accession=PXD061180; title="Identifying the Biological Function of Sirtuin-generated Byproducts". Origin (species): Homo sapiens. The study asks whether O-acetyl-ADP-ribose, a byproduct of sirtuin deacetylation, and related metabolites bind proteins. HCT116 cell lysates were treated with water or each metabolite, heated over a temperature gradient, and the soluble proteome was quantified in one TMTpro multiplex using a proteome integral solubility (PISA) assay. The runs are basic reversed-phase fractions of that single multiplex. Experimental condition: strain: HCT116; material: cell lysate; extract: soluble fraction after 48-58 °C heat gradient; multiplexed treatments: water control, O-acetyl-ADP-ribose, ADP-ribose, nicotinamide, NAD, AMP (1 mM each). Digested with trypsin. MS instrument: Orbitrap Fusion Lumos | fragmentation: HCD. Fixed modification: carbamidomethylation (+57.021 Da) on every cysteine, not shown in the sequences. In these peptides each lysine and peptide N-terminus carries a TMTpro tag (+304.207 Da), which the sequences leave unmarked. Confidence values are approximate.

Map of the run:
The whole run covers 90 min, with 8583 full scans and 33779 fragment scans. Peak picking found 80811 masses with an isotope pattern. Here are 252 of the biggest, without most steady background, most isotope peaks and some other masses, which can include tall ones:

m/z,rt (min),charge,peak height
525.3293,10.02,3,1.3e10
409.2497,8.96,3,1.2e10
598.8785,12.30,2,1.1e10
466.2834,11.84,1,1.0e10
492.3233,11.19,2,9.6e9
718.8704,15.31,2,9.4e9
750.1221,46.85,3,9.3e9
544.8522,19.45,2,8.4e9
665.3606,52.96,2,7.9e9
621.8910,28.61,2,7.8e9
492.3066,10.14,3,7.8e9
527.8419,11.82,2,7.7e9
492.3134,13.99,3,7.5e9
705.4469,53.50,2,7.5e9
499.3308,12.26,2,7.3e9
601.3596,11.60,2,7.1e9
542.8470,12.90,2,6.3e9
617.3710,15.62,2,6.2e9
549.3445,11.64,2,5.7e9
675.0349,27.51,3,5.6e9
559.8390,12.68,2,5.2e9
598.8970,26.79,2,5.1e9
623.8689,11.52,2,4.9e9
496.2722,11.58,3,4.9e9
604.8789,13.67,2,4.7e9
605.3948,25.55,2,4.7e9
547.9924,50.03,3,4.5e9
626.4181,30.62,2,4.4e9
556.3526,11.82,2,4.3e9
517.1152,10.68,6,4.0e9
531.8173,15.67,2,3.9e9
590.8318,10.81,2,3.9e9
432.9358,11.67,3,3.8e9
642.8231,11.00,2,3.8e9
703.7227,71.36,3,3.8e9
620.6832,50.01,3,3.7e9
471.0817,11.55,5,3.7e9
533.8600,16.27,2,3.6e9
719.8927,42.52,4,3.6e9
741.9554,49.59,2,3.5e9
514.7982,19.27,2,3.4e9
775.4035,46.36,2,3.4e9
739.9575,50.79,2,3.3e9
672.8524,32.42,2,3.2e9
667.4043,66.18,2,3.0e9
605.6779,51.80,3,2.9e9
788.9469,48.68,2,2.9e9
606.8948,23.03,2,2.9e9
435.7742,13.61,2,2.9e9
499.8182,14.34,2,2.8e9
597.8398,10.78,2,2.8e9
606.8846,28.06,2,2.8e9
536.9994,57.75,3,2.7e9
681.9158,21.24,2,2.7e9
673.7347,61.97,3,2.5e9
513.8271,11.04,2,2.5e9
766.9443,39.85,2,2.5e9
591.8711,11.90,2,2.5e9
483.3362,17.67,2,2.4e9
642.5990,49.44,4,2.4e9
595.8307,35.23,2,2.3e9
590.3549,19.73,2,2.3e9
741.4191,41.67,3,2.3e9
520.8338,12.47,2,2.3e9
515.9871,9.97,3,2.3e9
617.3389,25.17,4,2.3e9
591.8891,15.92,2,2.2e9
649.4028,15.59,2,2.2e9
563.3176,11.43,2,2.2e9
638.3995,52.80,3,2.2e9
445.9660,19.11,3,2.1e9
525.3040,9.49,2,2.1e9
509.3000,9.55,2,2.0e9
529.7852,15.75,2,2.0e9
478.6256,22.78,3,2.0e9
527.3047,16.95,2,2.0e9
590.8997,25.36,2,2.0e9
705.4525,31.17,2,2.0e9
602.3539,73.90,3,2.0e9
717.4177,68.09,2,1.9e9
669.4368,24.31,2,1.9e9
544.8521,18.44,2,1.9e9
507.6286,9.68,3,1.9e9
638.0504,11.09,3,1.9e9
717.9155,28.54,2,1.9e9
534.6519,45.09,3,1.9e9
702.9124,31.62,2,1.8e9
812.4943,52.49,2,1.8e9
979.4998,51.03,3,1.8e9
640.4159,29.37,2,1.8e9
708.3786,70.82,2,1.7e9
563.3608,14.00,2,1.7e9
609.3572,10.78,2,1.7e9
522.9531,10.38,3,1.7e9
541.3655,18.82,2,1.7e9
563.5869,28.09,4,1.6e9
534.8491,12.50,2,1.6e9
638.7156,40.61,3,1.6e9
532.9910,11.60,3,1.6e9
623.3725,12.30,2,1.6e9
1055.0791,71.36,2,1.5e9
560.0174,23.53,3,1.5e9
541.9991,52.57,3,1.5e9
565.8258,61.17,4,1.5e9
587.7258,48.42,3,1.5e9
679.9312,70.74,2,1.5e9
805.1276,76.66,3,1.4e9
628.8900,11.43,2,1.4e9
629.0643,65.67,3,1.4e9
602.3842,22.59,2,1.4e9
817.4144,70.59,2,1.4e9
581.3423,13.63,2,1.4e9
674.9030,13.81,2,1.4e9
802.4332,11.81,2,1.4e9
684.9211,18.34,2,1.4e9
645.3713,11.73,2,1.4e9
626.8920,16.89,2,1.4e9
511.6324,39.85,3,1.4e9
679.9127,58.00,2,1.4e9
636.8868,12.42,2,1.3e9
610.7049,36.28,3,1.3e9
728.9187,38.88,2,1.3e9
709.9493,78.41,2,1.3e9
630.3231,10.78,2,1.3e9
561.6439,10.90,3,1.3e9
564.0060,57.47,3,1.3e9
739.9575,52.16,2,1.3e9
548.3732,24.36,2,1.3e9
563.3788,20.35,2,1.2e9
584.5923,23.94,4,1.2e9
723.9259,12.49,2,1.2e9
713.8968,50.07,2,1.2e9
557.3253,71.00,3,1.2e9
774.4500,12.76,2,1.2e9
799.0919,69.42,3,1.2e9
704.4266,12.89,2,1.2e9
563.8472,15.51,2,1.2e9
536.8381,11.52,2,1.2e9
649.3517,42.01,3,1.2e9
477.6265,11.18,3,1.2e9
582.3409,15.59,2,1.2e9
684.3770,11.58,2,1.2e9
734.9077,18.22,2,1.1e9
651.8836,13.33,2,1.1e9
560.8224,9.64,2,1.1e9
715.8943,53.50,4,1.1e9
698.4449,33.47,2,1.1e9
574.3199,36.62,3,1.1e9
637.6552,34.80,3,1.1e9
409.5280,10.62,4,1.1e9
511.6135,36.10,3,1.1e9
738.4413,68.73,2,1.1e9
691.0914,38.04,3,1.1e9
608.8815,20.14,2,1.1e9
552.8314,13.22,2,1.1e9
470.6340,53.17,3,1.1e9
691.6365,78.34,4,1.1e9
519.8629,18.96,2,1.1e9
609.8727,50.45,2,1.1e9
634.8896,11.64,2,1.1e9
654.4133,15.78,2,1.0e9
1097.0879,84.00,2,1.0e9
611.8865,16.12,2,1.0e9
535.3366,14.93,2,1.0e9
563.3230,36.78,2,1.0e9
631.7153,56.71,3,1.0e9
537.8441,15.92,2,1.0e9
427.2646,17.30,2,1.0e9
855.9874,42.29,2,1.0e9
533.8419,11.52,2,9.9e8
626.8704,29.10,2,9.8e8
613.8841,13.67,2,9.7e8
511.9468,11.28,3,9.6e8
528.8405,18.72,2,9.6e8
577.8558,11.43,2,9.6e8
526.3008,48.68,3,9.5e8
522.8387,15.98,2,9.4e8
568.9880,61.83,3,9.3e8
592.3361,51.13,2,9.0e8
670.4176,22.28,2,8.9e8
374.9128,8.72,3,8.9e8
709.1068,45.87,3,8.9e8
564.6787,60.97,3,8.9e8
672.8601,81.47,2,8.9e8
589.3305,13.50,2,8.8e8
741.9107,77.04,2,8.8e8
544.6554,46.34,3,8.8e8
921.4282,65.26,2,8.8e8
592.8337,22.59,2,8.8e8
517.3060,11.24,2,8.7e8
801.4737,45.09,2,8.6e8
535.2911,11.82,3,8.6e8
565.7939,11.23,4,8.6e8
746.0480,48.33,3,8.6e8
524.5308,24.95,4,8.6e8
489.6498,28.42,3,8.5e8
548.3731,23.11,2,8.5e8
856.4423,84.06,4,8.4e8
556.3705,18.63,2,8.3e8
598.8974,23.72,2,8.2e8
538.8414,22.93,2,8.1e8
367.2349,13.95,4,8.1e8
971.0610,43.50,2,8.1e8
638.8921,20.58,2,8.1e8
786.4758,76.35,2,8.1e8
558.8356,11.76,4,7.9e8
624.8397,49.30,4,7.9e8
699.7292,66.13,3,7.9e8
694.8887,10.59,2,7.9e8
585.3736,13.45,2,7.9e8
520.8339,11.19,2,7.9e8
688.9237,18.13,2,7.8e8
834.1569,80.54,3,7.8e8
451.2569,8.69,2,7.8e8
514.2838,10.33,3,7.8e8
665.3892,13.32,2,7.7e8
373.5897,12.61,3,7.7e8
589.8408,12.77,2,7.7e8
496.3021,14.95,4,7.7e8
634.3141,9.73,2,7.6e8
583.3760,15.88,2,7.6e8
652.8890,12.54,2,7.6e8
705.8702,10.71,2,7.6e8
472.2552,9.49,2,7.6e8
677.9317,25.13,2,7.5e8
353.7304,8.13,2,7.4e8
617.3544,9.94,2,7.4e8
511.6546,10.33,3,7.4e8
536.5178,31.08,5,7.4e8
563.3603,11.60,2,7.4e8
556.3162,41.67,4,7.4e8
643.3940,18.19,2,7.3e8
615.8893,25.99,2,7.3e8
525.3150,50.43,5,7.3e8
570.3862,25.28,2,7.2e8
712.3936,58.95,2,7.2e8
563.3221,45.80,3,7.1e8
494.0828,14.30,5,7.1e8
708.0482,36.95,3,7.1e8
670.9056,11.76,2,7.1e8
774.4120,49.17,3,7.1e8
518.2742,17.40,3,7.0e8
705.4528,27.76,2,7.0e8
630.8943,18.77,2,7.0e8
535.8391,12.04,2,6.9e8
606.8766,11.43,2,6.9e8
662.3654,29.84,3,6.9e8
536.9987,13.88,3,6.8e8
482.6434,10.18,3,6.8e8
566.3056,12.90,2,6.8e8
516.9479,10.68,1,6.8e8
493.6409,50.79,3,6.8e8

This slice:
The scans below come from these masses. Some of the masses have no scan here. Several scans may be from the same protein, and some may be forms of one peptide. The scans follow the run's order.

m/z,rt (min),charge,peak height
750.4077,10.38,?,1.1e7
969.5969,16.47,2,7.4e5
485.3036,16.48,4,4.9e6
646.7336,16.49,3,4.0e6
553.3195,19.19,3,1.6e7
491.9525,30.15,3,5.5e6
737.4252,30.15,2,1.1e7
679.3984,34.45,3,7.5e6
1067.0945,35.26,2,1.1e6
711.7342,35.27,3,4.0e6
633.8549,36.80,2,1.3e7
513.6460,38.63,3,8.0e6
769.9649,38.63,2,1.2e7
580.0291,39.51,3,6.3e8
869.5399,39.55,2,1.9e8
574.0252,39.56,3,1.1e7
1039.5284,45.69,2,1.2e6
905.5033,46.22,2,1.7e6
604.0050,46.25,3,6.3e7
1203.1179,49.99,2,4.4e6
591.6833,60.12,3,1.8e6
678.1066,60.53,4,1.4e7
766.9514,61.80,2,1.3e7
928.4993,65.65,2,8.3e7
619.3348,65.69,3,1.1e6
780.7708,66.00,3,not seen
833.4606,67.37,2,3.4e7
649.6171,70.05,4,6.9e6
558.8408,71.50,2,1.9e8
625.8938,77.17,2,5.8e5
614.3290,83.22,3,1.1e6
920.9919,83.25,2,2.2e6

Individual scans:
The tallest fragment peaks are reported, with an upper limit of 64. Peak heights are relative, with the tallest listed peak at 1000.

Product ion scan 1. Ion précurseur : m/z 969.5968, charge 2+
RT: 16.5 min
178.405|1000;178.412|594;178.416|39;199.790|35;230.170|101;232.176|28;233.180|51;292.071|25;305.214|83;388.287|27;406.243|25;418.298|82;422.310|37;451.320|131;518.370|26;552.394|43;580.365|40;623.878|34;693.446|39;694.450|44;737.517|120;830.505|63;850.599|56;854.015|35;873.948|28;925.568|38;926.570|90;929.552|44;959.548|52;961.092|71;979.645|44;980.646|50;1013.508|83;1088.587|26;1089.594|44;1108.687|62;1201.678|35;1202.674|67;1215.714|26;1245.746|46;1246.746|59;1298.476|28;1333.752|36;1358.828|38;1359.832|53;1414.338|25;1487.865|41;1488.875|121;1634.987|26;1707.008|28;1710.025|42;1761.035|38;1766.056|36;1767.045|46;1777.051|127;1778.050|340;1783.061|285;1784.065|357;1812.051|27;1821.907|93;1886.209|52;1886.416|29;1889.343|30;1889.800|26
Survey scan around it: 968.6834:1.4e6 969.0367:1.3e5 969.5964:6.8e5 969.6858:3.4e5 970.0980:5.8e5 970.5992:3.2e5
Assignments: 451.320 y1, 737.517 b1, 305.214 tag ion, 830.505 y4, 1108.687 b4, 1246.746 b5 isotope, 850.599 b2, 1359.832 b6 isotope, 959.548 y5, 980.646 b3 isotope, 1245.746 b5, 979.645 b3, 1487.865 b7, 580.365 y2, 693.446 y3, 1358.828 b6, 1201.678 y7, 1088.587 y6
Possible sequences:
#1 KLEEHLEK: 0.99
From: Protein Hook homolog 3 (HOOK3, Q86VS8)

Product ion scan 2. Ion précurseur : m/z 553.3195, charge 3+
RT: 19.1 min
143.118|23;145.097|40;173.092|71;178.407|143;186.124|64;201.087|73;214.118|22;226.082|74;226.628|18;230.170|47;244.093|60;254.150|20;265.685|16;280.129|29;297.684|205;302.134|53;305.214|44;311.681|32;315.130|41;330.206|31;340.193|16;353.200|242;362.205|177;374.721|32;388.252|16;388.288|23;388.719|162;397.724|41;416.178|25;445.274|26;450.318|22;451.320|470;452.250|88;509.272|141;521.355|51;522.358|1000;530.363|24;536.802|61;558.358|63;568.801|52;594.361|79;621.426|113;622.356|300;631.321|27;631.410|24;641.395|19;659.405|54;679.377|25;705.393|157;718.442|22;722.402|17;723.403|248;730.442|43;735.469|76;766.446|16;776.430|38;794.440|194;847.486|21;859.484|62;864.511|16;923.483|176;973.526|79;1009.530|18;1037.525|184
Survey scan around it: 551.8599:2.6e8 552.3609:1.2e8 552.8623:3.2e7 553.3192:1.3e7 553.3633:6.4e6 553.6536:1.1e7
Assignments: 522.358 y2, 451.320 y1, 622.356 b3, 723.403 b4, 794.440 b5, 1037.525 b7, 923.483 b6, 705.393 b4-H2O, 509.272 b2, 621.426 y3, 452.250 b1, 594.361 a3, 973.526 b7-CH4SO, 735.469 y4, 226.082 int EN-H2O, 201.087 int AE, 173.092 int TA, 186.124 int NV-CO, 558.358 b3-CH4SO, 859.484 b6-CH4SO, 244.093 int EN, 659.405 b4-CH4SO, 302.134 int TAE, 305.214 tag ion, 730.442 b5-CH4SO, 315.130 int AEN, 145.097 int TA-CO, 776.430 b5-H2O, 445.274 b2-CH4SO, 416.178 int TAEN, 718.442 y4-NH3, 214.118 int NV, 847.486 y5-NH3, 1009.530 a7, 864.511 y5, 766.446 a5
Possible sequences:
#1 M(+15.99)GITAENVAK: 0.99
From: Acetyl-CoA acetyltransferase, cytosolic (ACAT2, Q9BWD1)

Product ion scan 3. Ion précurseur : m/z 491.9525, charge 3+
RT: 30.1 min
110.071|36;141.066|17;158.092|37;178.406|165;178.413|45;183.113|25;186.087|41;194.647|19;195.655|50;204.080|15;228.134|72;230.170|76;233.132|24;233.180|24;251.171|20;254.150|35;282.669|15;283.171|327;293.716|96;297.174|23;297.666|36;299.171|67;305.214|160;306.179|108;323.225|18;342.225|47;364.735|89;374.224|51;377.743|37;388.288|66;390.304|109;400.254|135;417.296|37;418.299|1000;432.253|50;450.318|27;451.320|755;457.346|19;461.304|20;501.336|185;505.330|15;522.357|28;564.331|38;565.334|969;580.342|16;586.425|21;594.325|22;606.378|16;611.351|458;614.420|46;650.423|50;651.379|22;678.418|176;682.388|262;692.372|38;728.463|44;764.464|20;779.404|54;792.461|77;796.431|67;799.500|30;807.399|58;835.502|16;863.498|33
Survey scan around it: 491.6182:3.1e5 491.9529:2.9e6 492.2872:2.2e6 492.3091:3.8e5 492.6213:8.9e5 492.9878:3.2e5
Assignments: 418.299 b1, 565.334 b2, 451.320 y1, 611.351 y2, 682.388 y3, 501.336 b2-CH4SO, 678.418 b3, 305.214 tag ion, 390.304 a1, 306.179 y2(2+), 792.461 b4, 228.134 int IN, 299.171 int INA, 796.431 y4, 779.404 y4-NH3, 650.423 a3, 614.420 b3-CH4SO, 728.463 b4-CH4SO, 186.087 int NA, 158.092 int NA-CO, 297.666 y2-NH3(2+), 863.498 b5, 799.500 b5-CH4SO, 594.325 y2-NH3, 764.464 a4, 835.502 a5
Possible sequences:
#1 IM(+15.99)INACK: 0.99
From: Ribose-phosphate pyrophosphokinase 2 (PRPS2, P11908) (or a close relative)

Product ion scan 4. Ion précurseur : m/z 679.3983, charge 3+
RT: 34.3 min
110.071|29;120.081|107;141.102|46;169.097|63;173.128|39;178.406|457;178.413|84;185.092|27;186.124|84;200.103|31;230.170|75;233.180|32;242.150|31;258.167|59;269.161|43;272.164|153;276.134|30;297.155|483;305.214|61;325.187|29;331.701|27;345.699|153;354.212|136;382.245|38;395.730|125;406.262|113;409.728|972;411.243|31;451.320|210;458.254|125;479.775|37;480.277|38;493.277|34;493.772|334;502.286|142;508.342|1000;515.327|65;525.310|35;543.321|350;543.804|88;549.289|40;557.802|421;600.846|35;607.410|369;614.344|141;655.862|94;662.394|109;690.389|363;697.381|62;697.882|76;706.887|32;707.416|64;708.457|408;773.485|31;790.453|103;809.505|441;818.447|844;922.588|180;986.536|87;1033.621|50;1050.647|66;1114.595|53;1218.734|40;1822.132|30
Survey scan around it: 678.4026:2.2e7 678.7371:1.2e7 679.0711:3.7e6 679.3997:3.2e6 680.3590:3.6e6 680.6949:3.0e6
Assignments: 508.342 y2, 409.728 b4(2+), 818.447 b4, 297.155 int QPA, 809.505 y5, 557.802 b7(2+), 708.457 y4, 607.410 y3, 690.389 b3, 543.321 b2, 493.772 b6(2+), 451.320 y1, 922.588 y6, 345.699 b3(2+), 272.164 b2(2+), 614.344 b8(2+), 458.254 b5(2+), 406.262 b1, 662.394 a3, 120.081 immonium F, 790.453 a4, 655.862 b9-H2O(2+), 986.536 b6, 1050.647 y7, 515.327 a2, 169.097 int PA, 305.214 tag ion, 1114.595 b7, 1033.621 y7-NH3, 141.102 int PA-CO, 549.289 b7-NH3(2+), 1218.734 y9, 525.310 b2-H2O, 242.150 int QL, 200.103 int AQ, 276.134 int FQ, 110.071 immonium H
Possible sequences:
#1 THFQPAQLTTVGK: 0.99
From: Adenylosuccinate lyase (ADSL, P30566)

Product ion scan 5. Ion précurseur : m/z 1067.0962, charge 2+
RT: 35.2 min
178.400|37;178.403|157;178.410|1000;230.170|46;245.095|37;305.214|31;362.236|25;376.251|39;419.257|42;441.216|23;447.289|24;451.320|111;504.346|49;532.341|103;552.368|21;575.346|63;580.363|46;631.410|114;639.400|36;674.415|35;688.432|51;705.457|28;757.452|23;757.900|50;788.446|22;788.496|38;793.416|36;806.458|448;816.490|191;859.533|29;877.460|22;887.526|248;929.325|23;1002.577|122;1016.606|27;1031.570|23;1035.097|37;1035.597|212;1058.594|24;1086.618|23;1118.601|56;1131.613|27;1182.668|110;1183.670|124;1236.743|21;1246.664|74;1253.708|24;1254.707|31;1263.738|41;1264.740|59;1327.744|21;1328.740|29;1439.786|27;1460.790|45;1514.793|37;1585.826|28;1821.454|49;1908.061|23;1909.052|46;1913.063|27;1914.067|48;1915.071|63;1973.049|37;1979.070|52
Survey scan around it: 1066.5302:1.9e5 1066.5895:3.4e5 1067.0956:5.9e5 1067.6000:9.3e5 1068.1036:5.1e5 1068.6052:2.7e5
Assignments: 806.458 y4, 887.526 b7, 816.490 b6, 1183.670 y8-CH4SO isotope, 1002.577 y6, 631.410 b4, 451.320 y1, 1182.668 y8-CH4SO, 532.341 b3, 1246.664 y8, 1264.740 b11-CH4SO isotope, 688.432 b5, 504.346 a3, 580.363 y2, 419.257 b2, 1263.738 b11-CH4SO, 788.496 a6, 1035.097 precursor-CH4SO(2+), 1254.707 y9-CH4SO isotope, 305.214 tag ion, 1328.740 b11 isotope, 859.533 a7, 1131.613 b9, 362.236 b1, 1253.708 y9-CH4SO, 441.216 int PM(+15.99)PV, 788.446 y4-H2O, 1327.744 b11
Possible sequences:
#1 GGLVGQAPM(+15.99)PVPEEK: 0.99
From: Death-inducer obliterator 1 (DIDO1, Q9BTC0)

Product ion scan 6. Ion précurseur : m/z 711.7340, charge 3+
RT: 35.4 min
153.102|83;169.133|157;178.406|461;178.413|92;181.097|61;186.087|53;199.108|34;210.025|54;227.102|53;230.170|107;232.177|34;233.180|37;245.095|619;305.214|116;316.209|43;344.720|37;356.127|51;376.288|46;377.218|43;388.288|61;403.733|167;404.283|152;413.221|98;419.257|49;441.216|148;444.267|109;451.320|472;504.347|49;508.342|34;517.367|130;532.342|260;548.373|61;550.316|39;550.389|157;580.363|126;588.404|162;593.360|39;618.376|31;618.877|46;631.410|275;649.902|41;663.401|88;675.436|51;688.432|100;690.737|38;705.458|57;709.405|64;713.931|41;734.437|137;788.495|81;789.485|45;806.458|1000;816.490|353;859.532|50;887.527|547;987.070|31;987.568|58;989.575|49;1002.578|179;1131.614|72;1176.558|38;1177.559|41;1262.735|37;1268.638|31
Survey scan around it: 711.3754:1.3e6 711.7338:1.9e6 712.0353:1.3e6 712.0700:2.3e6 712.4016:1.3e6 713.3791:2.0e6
Same neutral mass as scan 5, at another charge and at about the same time. Shared peaks include that scan's b5, b6, b7, b9, y1, y2, y4 and y6.
Assignments: 806.458 y4, 245.095 int PM(+15.99), 887.527 b7, 451.320 y1, 816.490 b6, 631.410 b4, 532.342 b3, 1002.578 y6, 403.733 y4(2+), 441.216 int PM(+15.99)PV, 580.363 y2, 305.214 tag ion, 688.432 b5, 788.495 a6, 1131.614 b9, 709.405 y3, 186.087 int GQ, 227.102 int PE, 859.532 a7, 419.257 b2, 504.347 a3, 199.108 int PE-CO
Possible sequences:
#1 GGLVGQAPM(+15.99)PVPEEK: 0.99
From: Death-inducer obliterator 1 (DIDO1, Q9BTC0)

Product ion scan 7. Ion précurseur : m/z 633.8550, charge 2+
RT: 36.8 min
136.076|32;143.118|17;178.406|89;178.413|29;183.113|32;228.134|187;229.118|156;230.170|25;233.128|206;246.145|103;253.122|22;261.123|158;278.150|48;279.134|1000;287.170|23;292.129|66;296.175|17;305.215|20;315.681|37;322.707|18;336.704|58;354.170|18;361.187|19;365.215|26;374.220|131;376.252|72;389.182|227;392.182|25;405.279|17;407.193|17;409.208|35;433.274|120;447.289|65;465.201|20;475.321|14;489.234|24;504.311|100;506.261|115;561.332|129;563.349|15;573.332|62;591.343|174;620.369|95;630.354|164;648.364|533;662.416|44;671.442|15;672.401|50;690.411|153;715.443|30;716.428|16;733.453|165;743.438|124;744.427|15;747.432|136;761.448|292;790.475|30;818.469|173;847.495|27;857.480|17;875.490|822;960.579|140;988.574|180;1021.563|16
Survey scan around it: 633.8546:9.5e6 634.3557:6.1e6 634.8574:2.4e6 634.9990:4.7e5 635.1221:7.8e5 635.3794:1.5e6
Assignments: 279.134 y2, 875.490 b7, 228.134 int VGA, 988.574 b8, 591.343 b3, 818.469 b6, 261.123 y2-H2O, 690.411 b4, 960.579 a8, 747.432 b5, 433.274 b1, 504.311 b2, 573.332 b3-H2O, 672.401 b4-H2O, 662.416 a4, 136.076 immonium Y, 790.475 a6, 847.495 a7, 305.215 tag ion, 857.480 b7-H2O, 405.279 a1, 563.349 a3
Possible sequences:
#1 QASVGAGIPY: 0.99
From: Acetyl-CoA acetyltransferase, cytosolic (ACAT2, Q9BWD1)

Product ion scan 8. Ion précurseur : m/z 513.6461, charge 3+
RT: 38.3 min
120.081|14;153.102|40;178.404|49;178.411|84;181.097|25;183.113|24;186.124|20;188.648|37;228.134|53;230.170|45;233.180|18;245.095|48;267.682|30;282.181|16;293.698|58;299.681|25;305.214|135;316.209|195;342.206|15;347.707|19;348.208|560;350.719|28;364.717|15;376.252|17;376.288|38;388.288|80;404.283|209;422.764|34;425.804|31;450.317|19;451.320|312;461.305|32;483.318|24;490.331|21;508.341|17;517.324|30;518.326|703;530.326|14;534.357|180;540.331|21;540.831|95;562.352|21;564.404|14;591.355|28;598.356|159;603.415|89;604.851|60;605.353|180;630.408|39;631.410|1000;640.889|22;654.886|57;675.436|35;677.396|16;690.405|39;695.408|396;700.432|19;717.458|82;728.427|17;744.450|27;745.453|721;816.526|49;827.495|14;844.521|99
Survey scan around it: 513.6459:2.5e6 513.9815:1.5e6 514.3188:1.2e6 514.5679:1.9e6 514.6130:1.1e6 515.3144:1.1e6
Assignments: 631.410 b3, 745.453 b4, 518.326 b2, 348.208 y3(2+), 695.408 y3, 451.320 y1, 404.283 b1, 316.209 y3-CH4SO(2+), 534.357 y2-CH4SO, 598.356 y2, 305.214 tag ion, 844.521 b5, 603.415 a3, 717.458 a4, 228.134 int NI, 816.526 a5, 245.095 int PM(+15.99), 376.288 a1, 267.682 y2-CH4SO(2+), 299.681 y2(2+), 490.331 a2, 728.427 b4-NH3, 677.396 y3-H2O, 827.495 b5-NH3
Possible sequences:
#1 VNINVPM(+15.99)K: 0.99
From: Cullin-1 (CUL1, Q13616)

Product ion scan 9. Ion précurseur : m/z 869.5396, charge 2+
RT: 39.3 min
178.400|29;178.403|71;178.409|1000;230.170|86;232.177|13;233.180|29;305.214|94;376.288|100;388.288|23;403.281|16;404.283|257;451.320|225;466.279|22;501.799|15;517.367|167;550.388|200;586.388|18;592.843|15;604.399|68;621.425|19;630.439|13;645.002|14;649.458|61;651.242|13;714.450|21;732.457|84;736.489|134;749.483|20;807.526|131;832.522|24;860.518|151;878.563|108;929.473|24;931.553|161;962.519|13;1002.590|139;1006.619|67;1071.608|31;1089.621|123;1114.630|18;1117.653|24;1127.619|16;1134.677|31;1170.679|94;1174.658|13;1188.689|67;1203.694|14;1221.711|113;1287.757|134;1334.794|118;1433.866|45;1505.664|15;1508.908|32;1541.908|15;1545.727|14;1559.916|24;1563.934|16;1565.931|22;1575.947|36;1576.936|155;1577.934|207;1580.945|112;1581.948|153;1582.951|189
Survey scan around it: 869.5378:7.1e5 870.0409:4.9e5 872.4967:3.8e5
Assignments: 404.283 b1, 451.320 y1, 550.388 y2, 517.367 b2, 931.553 b6, 860.518 b5, 1002.590 b7, 1287.757 b10, 736.489 y4, 807.526 y5, 1089.621 b8, 1334.794 y10, 1221.711 y9, 878.563 y6, 376.288 a1, 305.214 tag ion, 1170.679 b9-H2O, 732.457 b4, 604.399 b3, 1006.619 y7, 1188.689 b9, 649.458 y3, 1134.677 y8, 1071.608 b8-H2O, 832.522 a5, 1117.653 y8-NH3, 714.450 b4-H2O, 586.388 b3-H2O, 1203.694 y9-H2O
Possible sequences:
#1 VLSQQAASVVK: 0.99
From: Adenylosuccinate lyase (ADSL, P30566)

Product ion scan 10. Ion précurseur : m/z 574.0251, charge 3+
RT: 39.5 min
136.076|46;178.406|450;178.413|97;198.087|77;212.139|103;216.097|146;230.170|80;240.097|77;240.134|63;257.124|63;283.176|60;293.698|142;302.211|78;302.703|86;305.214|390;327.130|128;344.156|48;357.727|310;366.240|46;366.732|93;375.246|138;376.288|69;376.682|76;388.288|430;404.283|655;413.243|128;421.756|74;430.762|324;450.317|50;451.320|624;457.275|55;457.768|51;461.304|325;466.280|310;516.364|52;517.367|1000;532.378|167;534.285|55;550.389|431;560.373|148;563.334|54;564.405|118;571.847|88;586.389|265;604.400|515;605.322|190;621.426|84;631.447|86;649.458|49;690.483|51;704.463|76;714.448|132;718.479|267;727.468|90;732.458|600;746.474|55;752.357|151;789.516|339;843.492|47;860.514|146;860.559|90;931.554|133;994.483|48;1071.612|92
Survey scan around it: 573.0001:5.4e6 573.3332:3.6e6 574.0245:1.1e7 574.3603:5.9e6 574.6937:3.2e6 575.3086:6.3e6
Against scan 9, this peptide measures about 18.01 Da lighter. The peaks in common include that scan's b2, b3, b4, b5, b6, y1, y2 and y3. Shifted by that mass: that scan's b8 to 1071.612, y4 to 718.479, y5 to 789.516, y6 to 860.559.
Assignments: 517.367 b2, 404.283 b1, 451.320 y1, 732.458 b4, 604.400 b3, 550.389 y2, 305.214 tag ion, 789.516 y5, 718.479 y4, 586.389 b3-H2O, 532.378 y2-H2O, 860.514 b5, 216.097 int SQ, 931.554 b6, 714.448 b4-H2O, 1071.612 b8, 860.559 y6, 631.447 y3-H2O, 198.087 int SQ-H2O, 704.463 a4, 376.288 a1, 257.124 int QQ, 240.134 int AS(-18.01)V, 649.458 y3, 344.156 int SQQ, 843.492 b5-NH3
Possible sequences:
#1 VLSQQAAS(-18.01)VVK: 0.90
From: Adenylosuccinate lyase (ADSL, P30566)

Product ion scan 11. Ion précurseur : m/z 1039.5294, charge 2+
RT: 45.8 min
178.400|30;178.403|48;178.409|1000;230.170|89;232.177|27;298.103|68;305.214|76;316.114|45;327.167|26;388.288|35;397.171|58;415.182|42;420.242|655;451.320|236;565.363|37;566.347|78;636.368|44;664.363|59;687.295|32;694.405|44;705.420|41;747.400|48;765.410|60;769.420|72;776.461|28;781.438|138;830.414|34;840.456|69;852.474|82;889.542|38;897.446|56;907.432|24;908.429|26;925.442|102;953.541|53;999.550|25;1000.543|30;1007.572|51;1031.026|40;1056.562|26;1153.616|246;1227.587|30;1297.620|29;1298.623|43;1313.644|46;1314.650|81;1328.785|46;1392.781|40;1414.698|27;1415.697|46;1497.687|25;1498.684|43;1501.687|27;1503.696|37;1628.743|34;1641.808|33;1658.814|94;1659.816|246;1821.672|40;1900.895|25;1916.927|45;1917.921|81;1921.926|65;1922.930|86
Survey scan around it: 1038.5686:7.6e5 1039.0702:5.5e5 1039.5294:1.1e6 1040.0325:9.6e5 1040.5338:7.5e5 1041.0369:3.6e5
Assignments: 420.242 b1, 1153.616 y8, 451.320 y1, 781.438 y4, 925.442 b5, 1658.814 y12, 852.474 y5, 566.347 y2, 305.214 tag ion, 765.410 b4, 664.363 b3, 897.446 a5, 747.400 b4-H2O, 1313.644 y9, 694.405 y3, 636.368 a3, 1298.623 b9 isotope, 1297.620 b9, 1414.698 y10, 908.429 b5-H2O isotope, 1056.562 y7, 999.550 y6, 907.432 b5-H2O
Possible sequences:
#1 DPFTCPGFASQDK: 0.99
From: Death-inducer obliterator 1 (DIDO1, Q9BTC0)

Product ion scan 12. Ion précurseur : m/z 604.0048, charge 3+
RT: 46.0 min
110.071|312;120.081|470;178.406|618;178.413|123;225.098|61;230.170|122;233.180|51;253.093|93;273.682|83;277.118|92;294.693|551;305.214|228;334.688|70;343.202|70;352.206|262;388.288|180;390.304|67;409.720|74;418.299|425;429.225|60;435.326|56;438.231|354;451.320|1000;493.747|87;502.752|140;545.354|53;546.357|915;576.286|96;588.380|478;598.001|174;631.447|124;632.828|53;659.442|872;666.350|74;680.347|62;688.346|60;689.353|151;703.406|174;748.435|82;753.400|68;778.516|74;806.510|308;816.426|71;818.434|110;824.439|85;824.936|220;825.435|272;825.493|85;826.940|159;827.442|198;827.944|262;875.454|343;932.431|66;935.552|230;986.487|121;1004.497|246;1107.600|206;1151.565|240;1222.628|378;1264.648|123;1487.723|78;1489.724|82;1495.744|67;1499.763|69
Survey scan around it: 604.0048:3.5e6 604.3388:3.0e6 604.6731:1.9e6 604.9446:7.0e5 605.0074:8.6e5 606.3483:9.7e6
Assignments: 451.320 y1, 546.357 b2, 659.442 b3, 294.693 y2(2+), 588.380 y2, 120.081 immonium F, 418.299 b1, 1222.628 b8, 438.231 y5(2+), 875.454 y5, 110.071 immonium H, 806.510 b4, 352.206 y3(2+), 1004.497 y6, 1151.565 y7, 935.552 b5, 305.214 tag ion, 1107.600 b7, 598.001 precursor-H2O(3+), 703.406 y3, 502.752 y6(2+), 631.447 a3, 1264.648 y8, 986.487 y6-H2O, 818.434 y4, 576.286 y7(2+), 253.093 int DH, 277.118 int FE, 493.747 y6-H2O(2+), 778.516 a4, 409.720 y4(2+), 343.202 y3-H2O(2+), 390.304 a1, 680.347 b9(2+), 225.098 int DH-CO, 688.346 y9-NH3(2+), 429.225 y5-H2O(2+), 632.828 y8(2+)
Possible sequences:
#1 LQLFEGDDHK: 0.99
From: Adenylosuccinate lyase (ADSL, P30566)

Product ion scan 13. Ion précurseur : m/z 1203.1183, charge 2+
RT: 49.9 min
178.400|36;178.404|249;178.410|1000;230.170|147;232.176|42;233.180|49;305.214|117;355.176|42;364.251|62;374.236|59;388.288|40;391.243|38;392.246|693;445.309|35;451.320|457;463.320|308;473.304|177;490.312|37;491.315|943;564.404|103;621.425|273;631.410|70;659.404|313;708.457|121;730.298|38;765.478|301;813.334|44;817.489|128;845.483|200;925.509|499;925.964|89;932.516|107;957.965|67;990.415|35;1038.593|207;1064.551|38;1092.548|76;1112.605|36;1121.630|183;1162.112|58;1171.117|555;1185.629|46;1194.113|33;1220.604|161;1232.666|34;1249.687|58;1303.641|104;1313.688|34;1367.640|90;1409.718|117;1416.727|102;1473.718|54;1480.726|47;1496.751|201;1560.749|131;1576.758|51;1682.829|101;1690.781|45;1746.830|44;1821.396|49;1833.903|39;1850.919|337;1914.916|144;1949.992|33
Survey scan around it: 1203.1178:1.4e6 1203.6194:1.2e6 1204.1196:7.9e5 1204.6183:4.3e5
Assignments: 491.315 b2, 392.246 b1, 1171.117 precursor-CH4SO(2+), 925.509 y6, 451.320 y1, 1850.919 y14-CH4SO, 659.404 b4, 463.320 a2, 765.478 y5, 621.425 y3, 1038.593 y7, 1496.751 y11-CH4SO, 845.483 b5, 1121.630 y8-CH4SO, 473.304 b2-H2O, 1220.604 b8, 1914.916 y14, 1560.749 y11, 817.489 a5, 708.457 y4, 1409.718 y10-CH4SO, 305.214 tag ion, 932.516 b6, 1303.641 b9-CH4SO, 564.404 y2, 1416.727 b10-CH4SO, 1682.829 y12-CH4SO, 1367.640 b9, 925.964 y14-CH4SO(2+), 1092.548 b7, 631.410 a4, 957.965 y14(2+), 364.251 a1, 1249.687 y9-CH4SO, 1473.718 y10, 1576.758 b11-CH4SO, 1480.726 b10, 1185.629 y8, 1746.830 y12, 355.176 int PAW, 1064.551 a7, 730.298 int PAWSCQ, 1313.688 y9, 1949.992 y15-CH4SO, 1194.113 precursor-H2O(2+)
Possible sequences:
#1 SVPAWSCQM(+15.99)ICGSGLK: 0.99
From: Acetyl-CoA acetyltransferase, cytosolic (ACAT2, Q9BWD1)

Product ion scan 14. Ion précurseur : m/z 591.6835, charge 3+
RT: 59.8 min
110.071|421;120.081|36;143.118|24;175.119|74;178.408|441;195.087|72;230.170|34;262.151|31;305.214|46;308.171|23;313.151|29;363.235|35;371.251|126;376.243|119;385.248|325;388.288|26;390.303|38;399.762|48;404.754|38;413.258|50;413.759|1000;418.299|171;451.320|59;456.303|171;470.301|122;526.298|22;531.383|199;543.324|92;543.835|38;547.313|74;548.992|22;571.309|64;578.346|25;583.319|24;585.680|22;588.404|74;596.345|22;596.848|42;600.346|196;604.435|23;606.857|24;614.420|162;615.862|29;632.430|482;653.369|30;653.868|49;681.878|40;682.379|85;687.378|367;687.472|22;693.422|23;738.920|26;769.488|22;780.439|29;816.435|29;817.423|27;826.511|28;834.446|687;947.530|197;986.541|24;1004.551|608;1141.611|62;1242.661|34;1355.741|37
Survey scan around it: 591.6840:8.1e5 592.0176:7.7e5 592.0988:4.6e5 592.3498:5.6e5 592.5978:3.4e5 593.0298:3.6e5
Assignments: 413.759 b5(2+), 834.446 y8, 1004.551 y10, 632.430 b3, 110.071 immonium H, 687.378 y7, 385.248 b4(2+), 531.383 b2, 947.530 y9, 600.346 y6, 418.299 b1, 614.420 b3-H2O, 470.301 b6(2+), 376.243 b4-H2O(2+), 543.324 y5, 175.119 y1, 195.087 int HG, 571.309 y11(2+), 1141.611 y11, 305.214 tag ion, 390.303 a1, 543.835 b7(2+), 404.754 b5-H2O(2+), 1355.741 y13, 120.081 immonium F, 1242.661 y12, 262.151 y2, 816.435 y8-H2O, 615.862 b9(2+), 313.151 int SGPA, 826.511 b5, 817.423 y8-NH3, 578.346 b8-H2O(2+), 606.857 b9-H2O(2+), 583.319 y6-NH3, 986.541 y10-H2O, 308.171 int HGI, 604.435 a3, 769.488 b4, 585.680 precursor-H2O(3+), 526.298 y5-NH3
Possible sequences:
#1 ILTHGIFSGPAISR: 0.99
From: Ribose-phosphate pyrophosphokinase 2 (PRPS2, P11908) (or a close relative)

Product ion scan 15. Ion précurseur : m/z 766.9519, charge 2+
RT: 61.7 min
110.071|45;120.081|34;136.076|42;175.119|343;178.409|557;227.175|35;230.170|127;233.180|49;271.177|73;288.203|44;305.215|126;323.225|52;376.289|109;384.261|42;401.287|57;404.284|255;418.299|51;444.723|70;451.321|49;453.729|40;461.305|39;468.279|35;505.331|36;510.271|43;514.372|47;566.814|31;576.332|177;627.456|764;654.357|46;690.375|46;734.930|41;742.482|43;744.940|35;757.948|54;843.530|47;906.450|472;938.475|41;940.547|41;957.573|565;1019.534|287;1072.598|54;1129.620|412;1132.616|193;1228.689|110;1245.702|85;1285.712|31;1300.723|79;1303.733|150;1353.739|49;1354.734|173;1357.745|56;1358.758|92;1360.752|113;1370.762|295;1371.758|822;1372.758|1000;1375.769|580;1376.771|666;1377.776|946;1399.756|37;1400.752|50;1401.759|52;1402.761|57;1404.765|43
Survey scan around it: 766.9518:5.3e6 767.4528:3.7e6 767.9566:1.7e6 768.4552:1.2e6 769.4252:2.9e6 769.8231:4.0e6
Assignments: 627.456 y5, 957.573 y8, 906.450 b6, 1129.620 y10, 175.119 y1, 1019.534 b7, 404.284 b1, 1132.616 b8, 576.332 b3, 305.215 tag ion, 376.289 a1, 1245.702 b9, 271.177 y2-NH3, 401.287 y3, 1072.598 y9, 757.948 precursor-H2O(2+), 514.372 y4, 843.530 y7, 690.375 b4, 288.203 y2, 742.482 y6, 384.261 y3-NH3, 940.547 y8-NH3, 461.305 b2
Possible sequences:
#1 VGDNTDLIILR: 0.99
From: Adenylosuccinate lyase (ADSL, P30566)

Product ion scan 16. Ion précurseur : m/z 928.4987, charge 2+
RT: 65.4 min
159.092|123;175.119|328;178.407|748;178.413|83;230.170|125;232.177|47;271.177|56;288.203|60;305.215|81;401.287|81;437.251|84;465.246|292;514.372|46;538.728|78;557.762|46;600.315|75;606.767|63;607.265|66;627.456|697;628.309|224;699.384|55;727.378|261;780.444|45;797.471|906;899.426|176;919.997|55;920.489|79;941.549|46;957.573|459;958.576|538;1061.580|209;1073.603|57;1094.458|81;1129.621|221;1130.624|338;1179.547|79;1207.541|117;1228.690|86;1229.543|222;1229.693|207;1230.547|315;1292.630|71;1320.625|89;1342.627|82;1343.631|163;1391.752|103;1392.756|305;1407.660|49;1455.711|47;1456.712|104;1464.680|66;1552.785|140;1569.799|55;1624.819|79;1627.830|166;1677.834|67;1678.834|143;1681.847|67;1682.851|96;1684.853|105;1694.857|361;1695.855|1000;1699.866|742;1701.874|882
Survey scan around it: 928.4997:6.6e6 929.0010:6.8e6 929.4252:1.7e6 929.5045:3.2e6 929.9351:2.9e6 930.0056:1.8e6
Against scan 15, the neutral mass is about 323.09 Da heavier. The peaks in common include scan 15's y1, y2, y3, y4, y5, y8 and y10. Moved by the same mass: that scan's b1 to 727.378 (b3 here), b3 to 899.426 (b5 here), b6 to 1229.543 (b8 here), b7 to 1342.627 (b9 here), b8 to 1455.711 (b10 here).
Assignments: 627.456 y5, 958.576 y8 isotope, 957.573 y8, 175.119 y1, 1230.547 b8 isotope, 465.246 b1, 727.378 b3, 628.309 b2, 1229.543 b8, 1129.621 y10, 899.426 b5, 1391.752 y12, 1228.690 y11, 437.251 a1, 1342.627 b9, 305.215 tag ion, 401.287 y3, 600.315 a2, 288.203 y2, 271.177 y2-NH3, 699.384 a3, 1455.711 b10, 514.372 y4
Possible sequences:
#1 CYVGDNTDLIILR: 0.99
From: Adenylosuccinate lyase (ADSL, P30566)

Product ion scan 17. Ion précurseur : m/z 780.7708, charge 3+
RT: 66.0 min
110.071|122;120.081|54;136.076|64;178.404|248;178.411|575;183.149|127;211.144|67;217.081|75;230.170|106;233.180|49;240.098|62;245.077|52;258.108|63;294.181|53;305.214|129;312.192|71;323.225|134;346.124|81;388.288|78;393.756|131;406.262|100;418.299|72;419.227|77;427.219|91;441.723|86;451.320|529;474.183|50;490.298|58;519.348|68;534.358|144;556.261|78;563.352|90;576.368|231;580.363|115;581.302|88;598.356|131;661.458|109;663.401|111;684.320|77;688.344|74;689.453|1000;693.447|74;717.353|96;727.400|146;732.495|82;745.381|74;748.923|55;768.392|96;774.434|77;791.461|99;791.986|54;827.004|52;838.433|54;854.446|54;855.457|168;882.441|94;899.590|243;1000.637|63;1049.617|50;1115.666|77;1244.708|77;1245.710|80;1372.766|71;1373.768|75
Assignments: 689.453 b4, 451.320 y1, 899.590 b6, 576.368 b3, 855.457 y4, 727.400 y3, 534.358 y2-CH4SO, 598.356 y2, 305.214 tag ion, 663.401 y3-CH4SO, 661.458 a4, 406.262 b1, 791.461 y4-CH4SO, 427.219 int PITD, 346.124 int TDE, 1245.710 b9 isotope, 556.261 int PITDE, 1115.666 b8, 419.227 y4-H2O(2+), 1244.708 b9, 684.320 int PITDEQ, 1373.768 b10 isotope, 312.192 int PIT, 1372.766 b10, 519.348 b2, 1000.637 b7, 838.433 y4-NH3, 294.181 int PIT-H2O, 474.183 int TDEQ
Possible sequences:
#1 TLGLPITDEQIQEM(+15.99)K: 0.99
From: Adenylosuccinate lyase (ADSL, P30566)

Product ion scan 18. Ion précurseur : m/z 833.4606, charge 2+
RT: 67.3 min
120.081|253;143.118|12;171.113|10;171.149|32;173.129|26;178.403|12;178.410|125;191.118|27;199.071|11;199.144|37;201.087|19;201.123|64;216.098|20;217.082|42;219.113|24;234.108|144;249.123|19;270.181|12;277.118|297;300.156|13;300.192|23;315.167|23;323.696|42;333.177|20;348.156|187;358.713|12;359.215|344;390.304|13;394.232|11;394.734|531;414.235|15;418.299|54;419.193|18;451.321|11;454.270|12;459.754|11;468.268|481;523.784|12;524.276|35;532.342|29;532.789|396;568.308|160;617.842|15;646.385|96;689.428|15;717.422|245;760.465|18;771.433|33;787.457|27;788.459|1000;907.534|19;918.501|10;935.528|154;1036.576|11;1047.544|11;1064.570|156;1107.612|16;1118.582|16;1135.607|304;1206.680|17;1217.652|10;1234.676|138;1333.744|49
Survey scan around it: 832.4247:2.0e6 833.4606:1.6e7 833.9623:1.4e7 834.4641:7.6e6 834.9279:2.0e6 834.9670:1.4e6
Assignments: 788.459 b5, 1135.607 b8, 277.118 int FE, 120.081 immonium F, 717.422 b4, 348.156 int AFE, 1064.570 b7, 935.528 b6, 234.108 y2, 1234.676 b9, 646.385 b3, 201.123 int VT, 418.299 b1, 1333.744 b10, 217.082 y2-NH3, 199.144 int VV, 771.433 b5-NH3, 171.149 int VV-CO, 532.342 b2, 191.118 int AF-CO, 173.129 int VT-CO, 219.113 int AF, 300.192 int VVT, 315.167 y3-H2O, 333.177 y3, 216.098 y2-H2O, 201.087 int EA, 907.534 a6, 249.123 int FE-CO, 419.193 int AAFE, 760.465 a5, 1206.680 a9, 1107.612 a8, 1118.582 b8-NH3, 689.428 a4, 414.235 y4-H2O, 390.304 a1, 300.156 int EAV, 143.118 int AV-CO, 270.181 int AVV, 1036.576 a7, 1047.544 b7-NH3, 1217.652 b9-NH3, 171.113 int AV, 918.501 b6-NH3
Possible sequences:
#1 INNAAFEAVVVTN: 0.99
From: Ribose-phosphate pyrophosphokinase 2 (PRPS2, P11908)

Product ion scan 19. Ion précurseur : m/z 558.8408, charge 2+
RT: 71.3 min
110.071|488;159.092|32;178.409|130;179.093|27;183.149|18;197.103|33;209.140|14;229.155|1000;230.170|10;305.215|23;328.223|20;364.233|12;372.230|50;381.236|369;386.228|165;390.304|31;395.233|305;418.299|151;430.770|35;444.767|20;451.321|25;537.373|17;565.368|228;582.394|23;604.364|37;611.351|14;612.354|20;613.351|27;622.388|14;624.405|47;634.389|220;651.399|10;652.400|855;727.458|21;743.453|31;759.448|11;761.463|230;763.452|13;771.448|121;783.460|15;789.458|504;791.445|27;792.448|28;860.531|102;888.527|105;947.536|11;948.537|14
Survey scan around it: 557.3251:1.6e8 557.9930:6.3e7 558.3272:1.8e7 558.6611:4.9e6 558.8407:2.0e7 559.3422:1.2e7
Assignments: 229.155 y2, 652.400 b3, 789.458 b4, 110.071 immonium H, 395.233 b4(2+), 761.463 a4, 565.368 b2, 634.389 b3-H2O, 386.228 b4-H2O(2+), 418.299 b1, 771.448 b4-H2O, 888.527 b5, 860.531 a5, 624.405 a3, 390.304 a1, 305.215 tag ion, 328.223 y3, 444.767 b5(2+), 537.373 a2
Possible sequences:
#1 LFSHVPL: 0.90
From: Ribose-phosphate pyrophosphokinase 2 (PRPS2, P11908) (or a close relative)

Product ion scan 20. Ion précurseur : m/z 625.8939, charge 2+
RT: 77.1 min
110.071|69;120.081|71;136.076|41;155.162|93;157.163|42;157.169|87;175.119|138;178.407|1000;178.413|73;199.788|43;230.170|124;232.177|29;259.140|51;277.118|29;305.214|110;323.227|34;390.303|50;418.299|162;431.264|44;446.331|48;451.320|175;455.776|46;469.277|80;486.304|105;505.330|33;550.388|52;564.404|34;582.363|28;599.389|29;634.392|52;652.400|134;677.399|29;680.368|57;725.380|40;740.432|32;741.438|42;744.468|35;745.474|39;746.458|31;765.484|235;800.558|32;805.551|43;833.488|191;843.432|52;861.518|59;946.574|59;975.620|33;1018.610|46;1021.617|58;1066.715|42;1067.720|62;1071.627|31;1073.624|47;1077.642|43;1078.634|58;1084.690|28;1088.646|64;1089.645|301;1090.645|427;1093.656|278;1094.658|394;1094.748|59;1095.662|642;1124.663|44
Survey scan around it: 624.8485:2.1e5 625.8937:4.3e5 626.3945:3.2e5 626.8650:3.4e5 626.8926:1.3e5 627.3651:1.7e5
Assignments: 765.484 b4, 833.488 y7, 418.299 b1, 175.119 y1, 652.400 b3, 305.214 tag ion, 486.304 y4, 469.277 y4-NH3, 120.081 immonium F, 634.392 b3-H2O, 259.140 y2-NH3, 390.303 a1, 975.620 b6, 505.330 b2, 746.458 y6, 599.389 y5, 582.363 y5-NH3
Possible sequences:
#1 ISFLPLTR: 0.99
From: Kinase suppressor of Ras 1 (KSR1, Q8IVT5)

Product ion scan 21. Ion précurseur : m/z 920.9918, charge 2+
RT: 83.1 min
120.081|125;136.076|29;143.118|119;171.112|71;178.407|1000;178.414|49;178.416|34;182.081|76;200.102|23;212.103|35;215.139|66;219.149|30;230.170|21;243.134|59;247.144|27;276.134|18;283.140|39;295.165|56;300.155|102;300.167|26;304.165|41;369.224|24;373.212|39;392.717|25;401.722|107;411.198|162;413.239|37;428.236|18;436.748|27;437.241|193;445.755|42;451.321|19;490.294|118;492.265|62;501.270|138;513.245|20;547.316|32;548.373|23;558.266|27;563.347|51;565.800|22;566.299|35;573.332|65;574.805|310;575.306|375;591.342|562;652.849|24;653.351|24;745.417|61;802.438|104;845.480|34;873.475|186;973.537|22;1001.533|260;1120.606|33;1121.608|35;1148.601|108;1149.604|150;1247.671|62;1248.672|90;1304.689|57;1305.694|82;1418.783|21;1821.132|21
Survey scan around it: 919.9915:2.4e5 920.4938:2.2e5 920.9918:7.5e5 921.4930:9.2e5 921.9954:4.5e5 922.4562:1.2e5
Assignments: 591.342 b3, 1001.533 b8, 873.475 b7, 411.198 int PGGAQ, 1149.604 b9 isotope, 120.081 immonium F, 490.294 b2, 1148.601 b9, 802.438 b6, 300.155 int GLE, 1248.672 b10 isotope, 1305.694 b11 isotope, 182.081 y1, 573.332 b3-H2O, 1247.671 b10, 745.417 b5, 1304.689 b11, 295.165 y2, 563.347 a3, 304.165 int FVG, 283.140 int PGGA, 413.239 int GLEL, 212.103 int PGG, 1121.608 a9 isotope, 845.480 a7, 1120.606 a9, 136.076 immonium Y, 558.266 int PGGAQF, 973.537 a8
Possible sequences:
#1 GQTPGGAQFVGLELY: 0.99
From: Cullin-1 (CUL1, Q13616)

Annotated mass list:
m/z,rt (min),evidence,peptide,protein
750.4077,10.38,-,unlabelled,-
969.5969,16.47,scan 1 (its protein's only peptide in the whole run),KLEEHLEK,HOOK3 (rests on one peptide)
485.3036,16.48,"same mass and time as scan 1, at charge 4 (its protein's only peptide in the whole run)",KLEEHLEK,HOOK3 (rests on one peptide)
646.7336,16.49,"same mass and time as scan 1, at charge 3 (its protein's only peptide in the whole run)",KLEEHLEK,HOOK3 (rests on one peptide)
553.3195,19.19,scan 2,M(+15.99)GITAENVAK,ACAT2
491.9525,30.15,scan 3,IM(+15.99)INACK,PRPS2 (or a close relative)
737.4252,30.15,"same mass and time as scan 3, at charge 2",IM(+15.99)INACK,PRPS2 (or a close relative)
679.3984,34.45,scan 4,THFQPAQLTTVGK,ADSL
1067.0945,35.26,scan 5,GGLVGQAPM(+15.99)PVPEEK,DIDO1
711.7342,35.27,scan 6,GGLVGQAPM(+15.99)PVPEEK,DIDO1
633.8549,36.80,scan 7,QASVGAGIPY,ACAT2
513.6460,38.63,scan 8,VNINVPM(+15.99)K,CUL1
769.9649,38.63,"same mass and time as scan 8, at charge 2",VNINVPM(+15.99)K,CUL1
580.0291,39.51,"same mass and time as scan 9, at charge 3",VLSQQAASVVK,ADSL
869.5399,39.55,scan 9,VLSQQAASVVK,ADSL
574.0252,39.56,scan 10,VLSQQAAS(-18.01)VVK,ADSL
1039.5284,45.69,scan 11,DPFTCPGFASQDK,DIDO1
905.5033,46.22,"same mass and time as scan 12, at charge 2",LQLFEGDDHK,ADSL
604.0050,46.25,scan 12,LQLFEGDDHK,ADSL
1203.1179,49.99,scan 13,SVPAWSCQM(+15.99)ICGSGLK,ACAT2
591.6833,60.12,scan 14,ILTHGIFSGPAISR,PRPS2 (or a close relative)
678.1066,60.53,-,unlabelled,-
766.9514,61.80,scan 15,VGDNTDLIILR,ADSL
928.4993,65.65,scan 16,CYVGDNTDLIILR,ADSL
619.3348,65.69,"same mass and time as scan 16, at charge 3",CYVGDNTDLIILR,ADSL
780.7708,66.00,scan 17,TLGLPITDEQIQEM(+15.99)K,ADSL
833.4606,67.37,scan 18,INNAAFEAVVVTN,PRPS2
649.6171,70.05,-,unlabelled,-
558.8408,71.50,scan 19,LFSHVPL,PRPS2 (or a close relative)
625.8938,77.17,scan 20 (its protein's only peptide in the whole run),ISFLPLTR,KSR1 (rests on one peptide)
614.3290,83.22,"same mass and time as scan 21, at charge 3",GQTPGGAQFVGLELY,CUL1
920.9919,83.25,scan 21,GQTPGGAQFVGLELY,CUL1

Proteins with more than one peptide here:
- Scans 2, 7 and 13: 3 peptides of Acetyl-CoA acetyltransferase, cytosolic (ACAT2, Q9BWD1). These scans cover residues 72-97 and 160-169 of its 397 residues.
- Scans 3, 14, 18 and 19: 4 peptides of Ribose-phosphate pyrophosphokinase 2 (PRPS2, P11908). These scans cover residues 72-78, 247-273 and 312-318 of its 318 residues. 3 of the peptides could also come from a close relative.
- Scans 4, 9, 10, 12, 15, 16 and 17: 6 peptides of Adenylosuccinate lyase (ADSL, P30566). These scans cover residues 52-66, 113-125, 158-170, 209-218 and 405-415 of its 484 residues.
- Scans 5, 6 and 11: 2 peptides of Death-inducer obliterator 1 (DIDO1, Q9BTC0). These scans cover residues 1598-1612 and 1681-1693 of its 2240 residues.
- Scans 8 and 21: 2 peptides of Cullin-1 (CUL1, Q13616). These scans cover residues 75-89 and 682-689 of its 776 residues.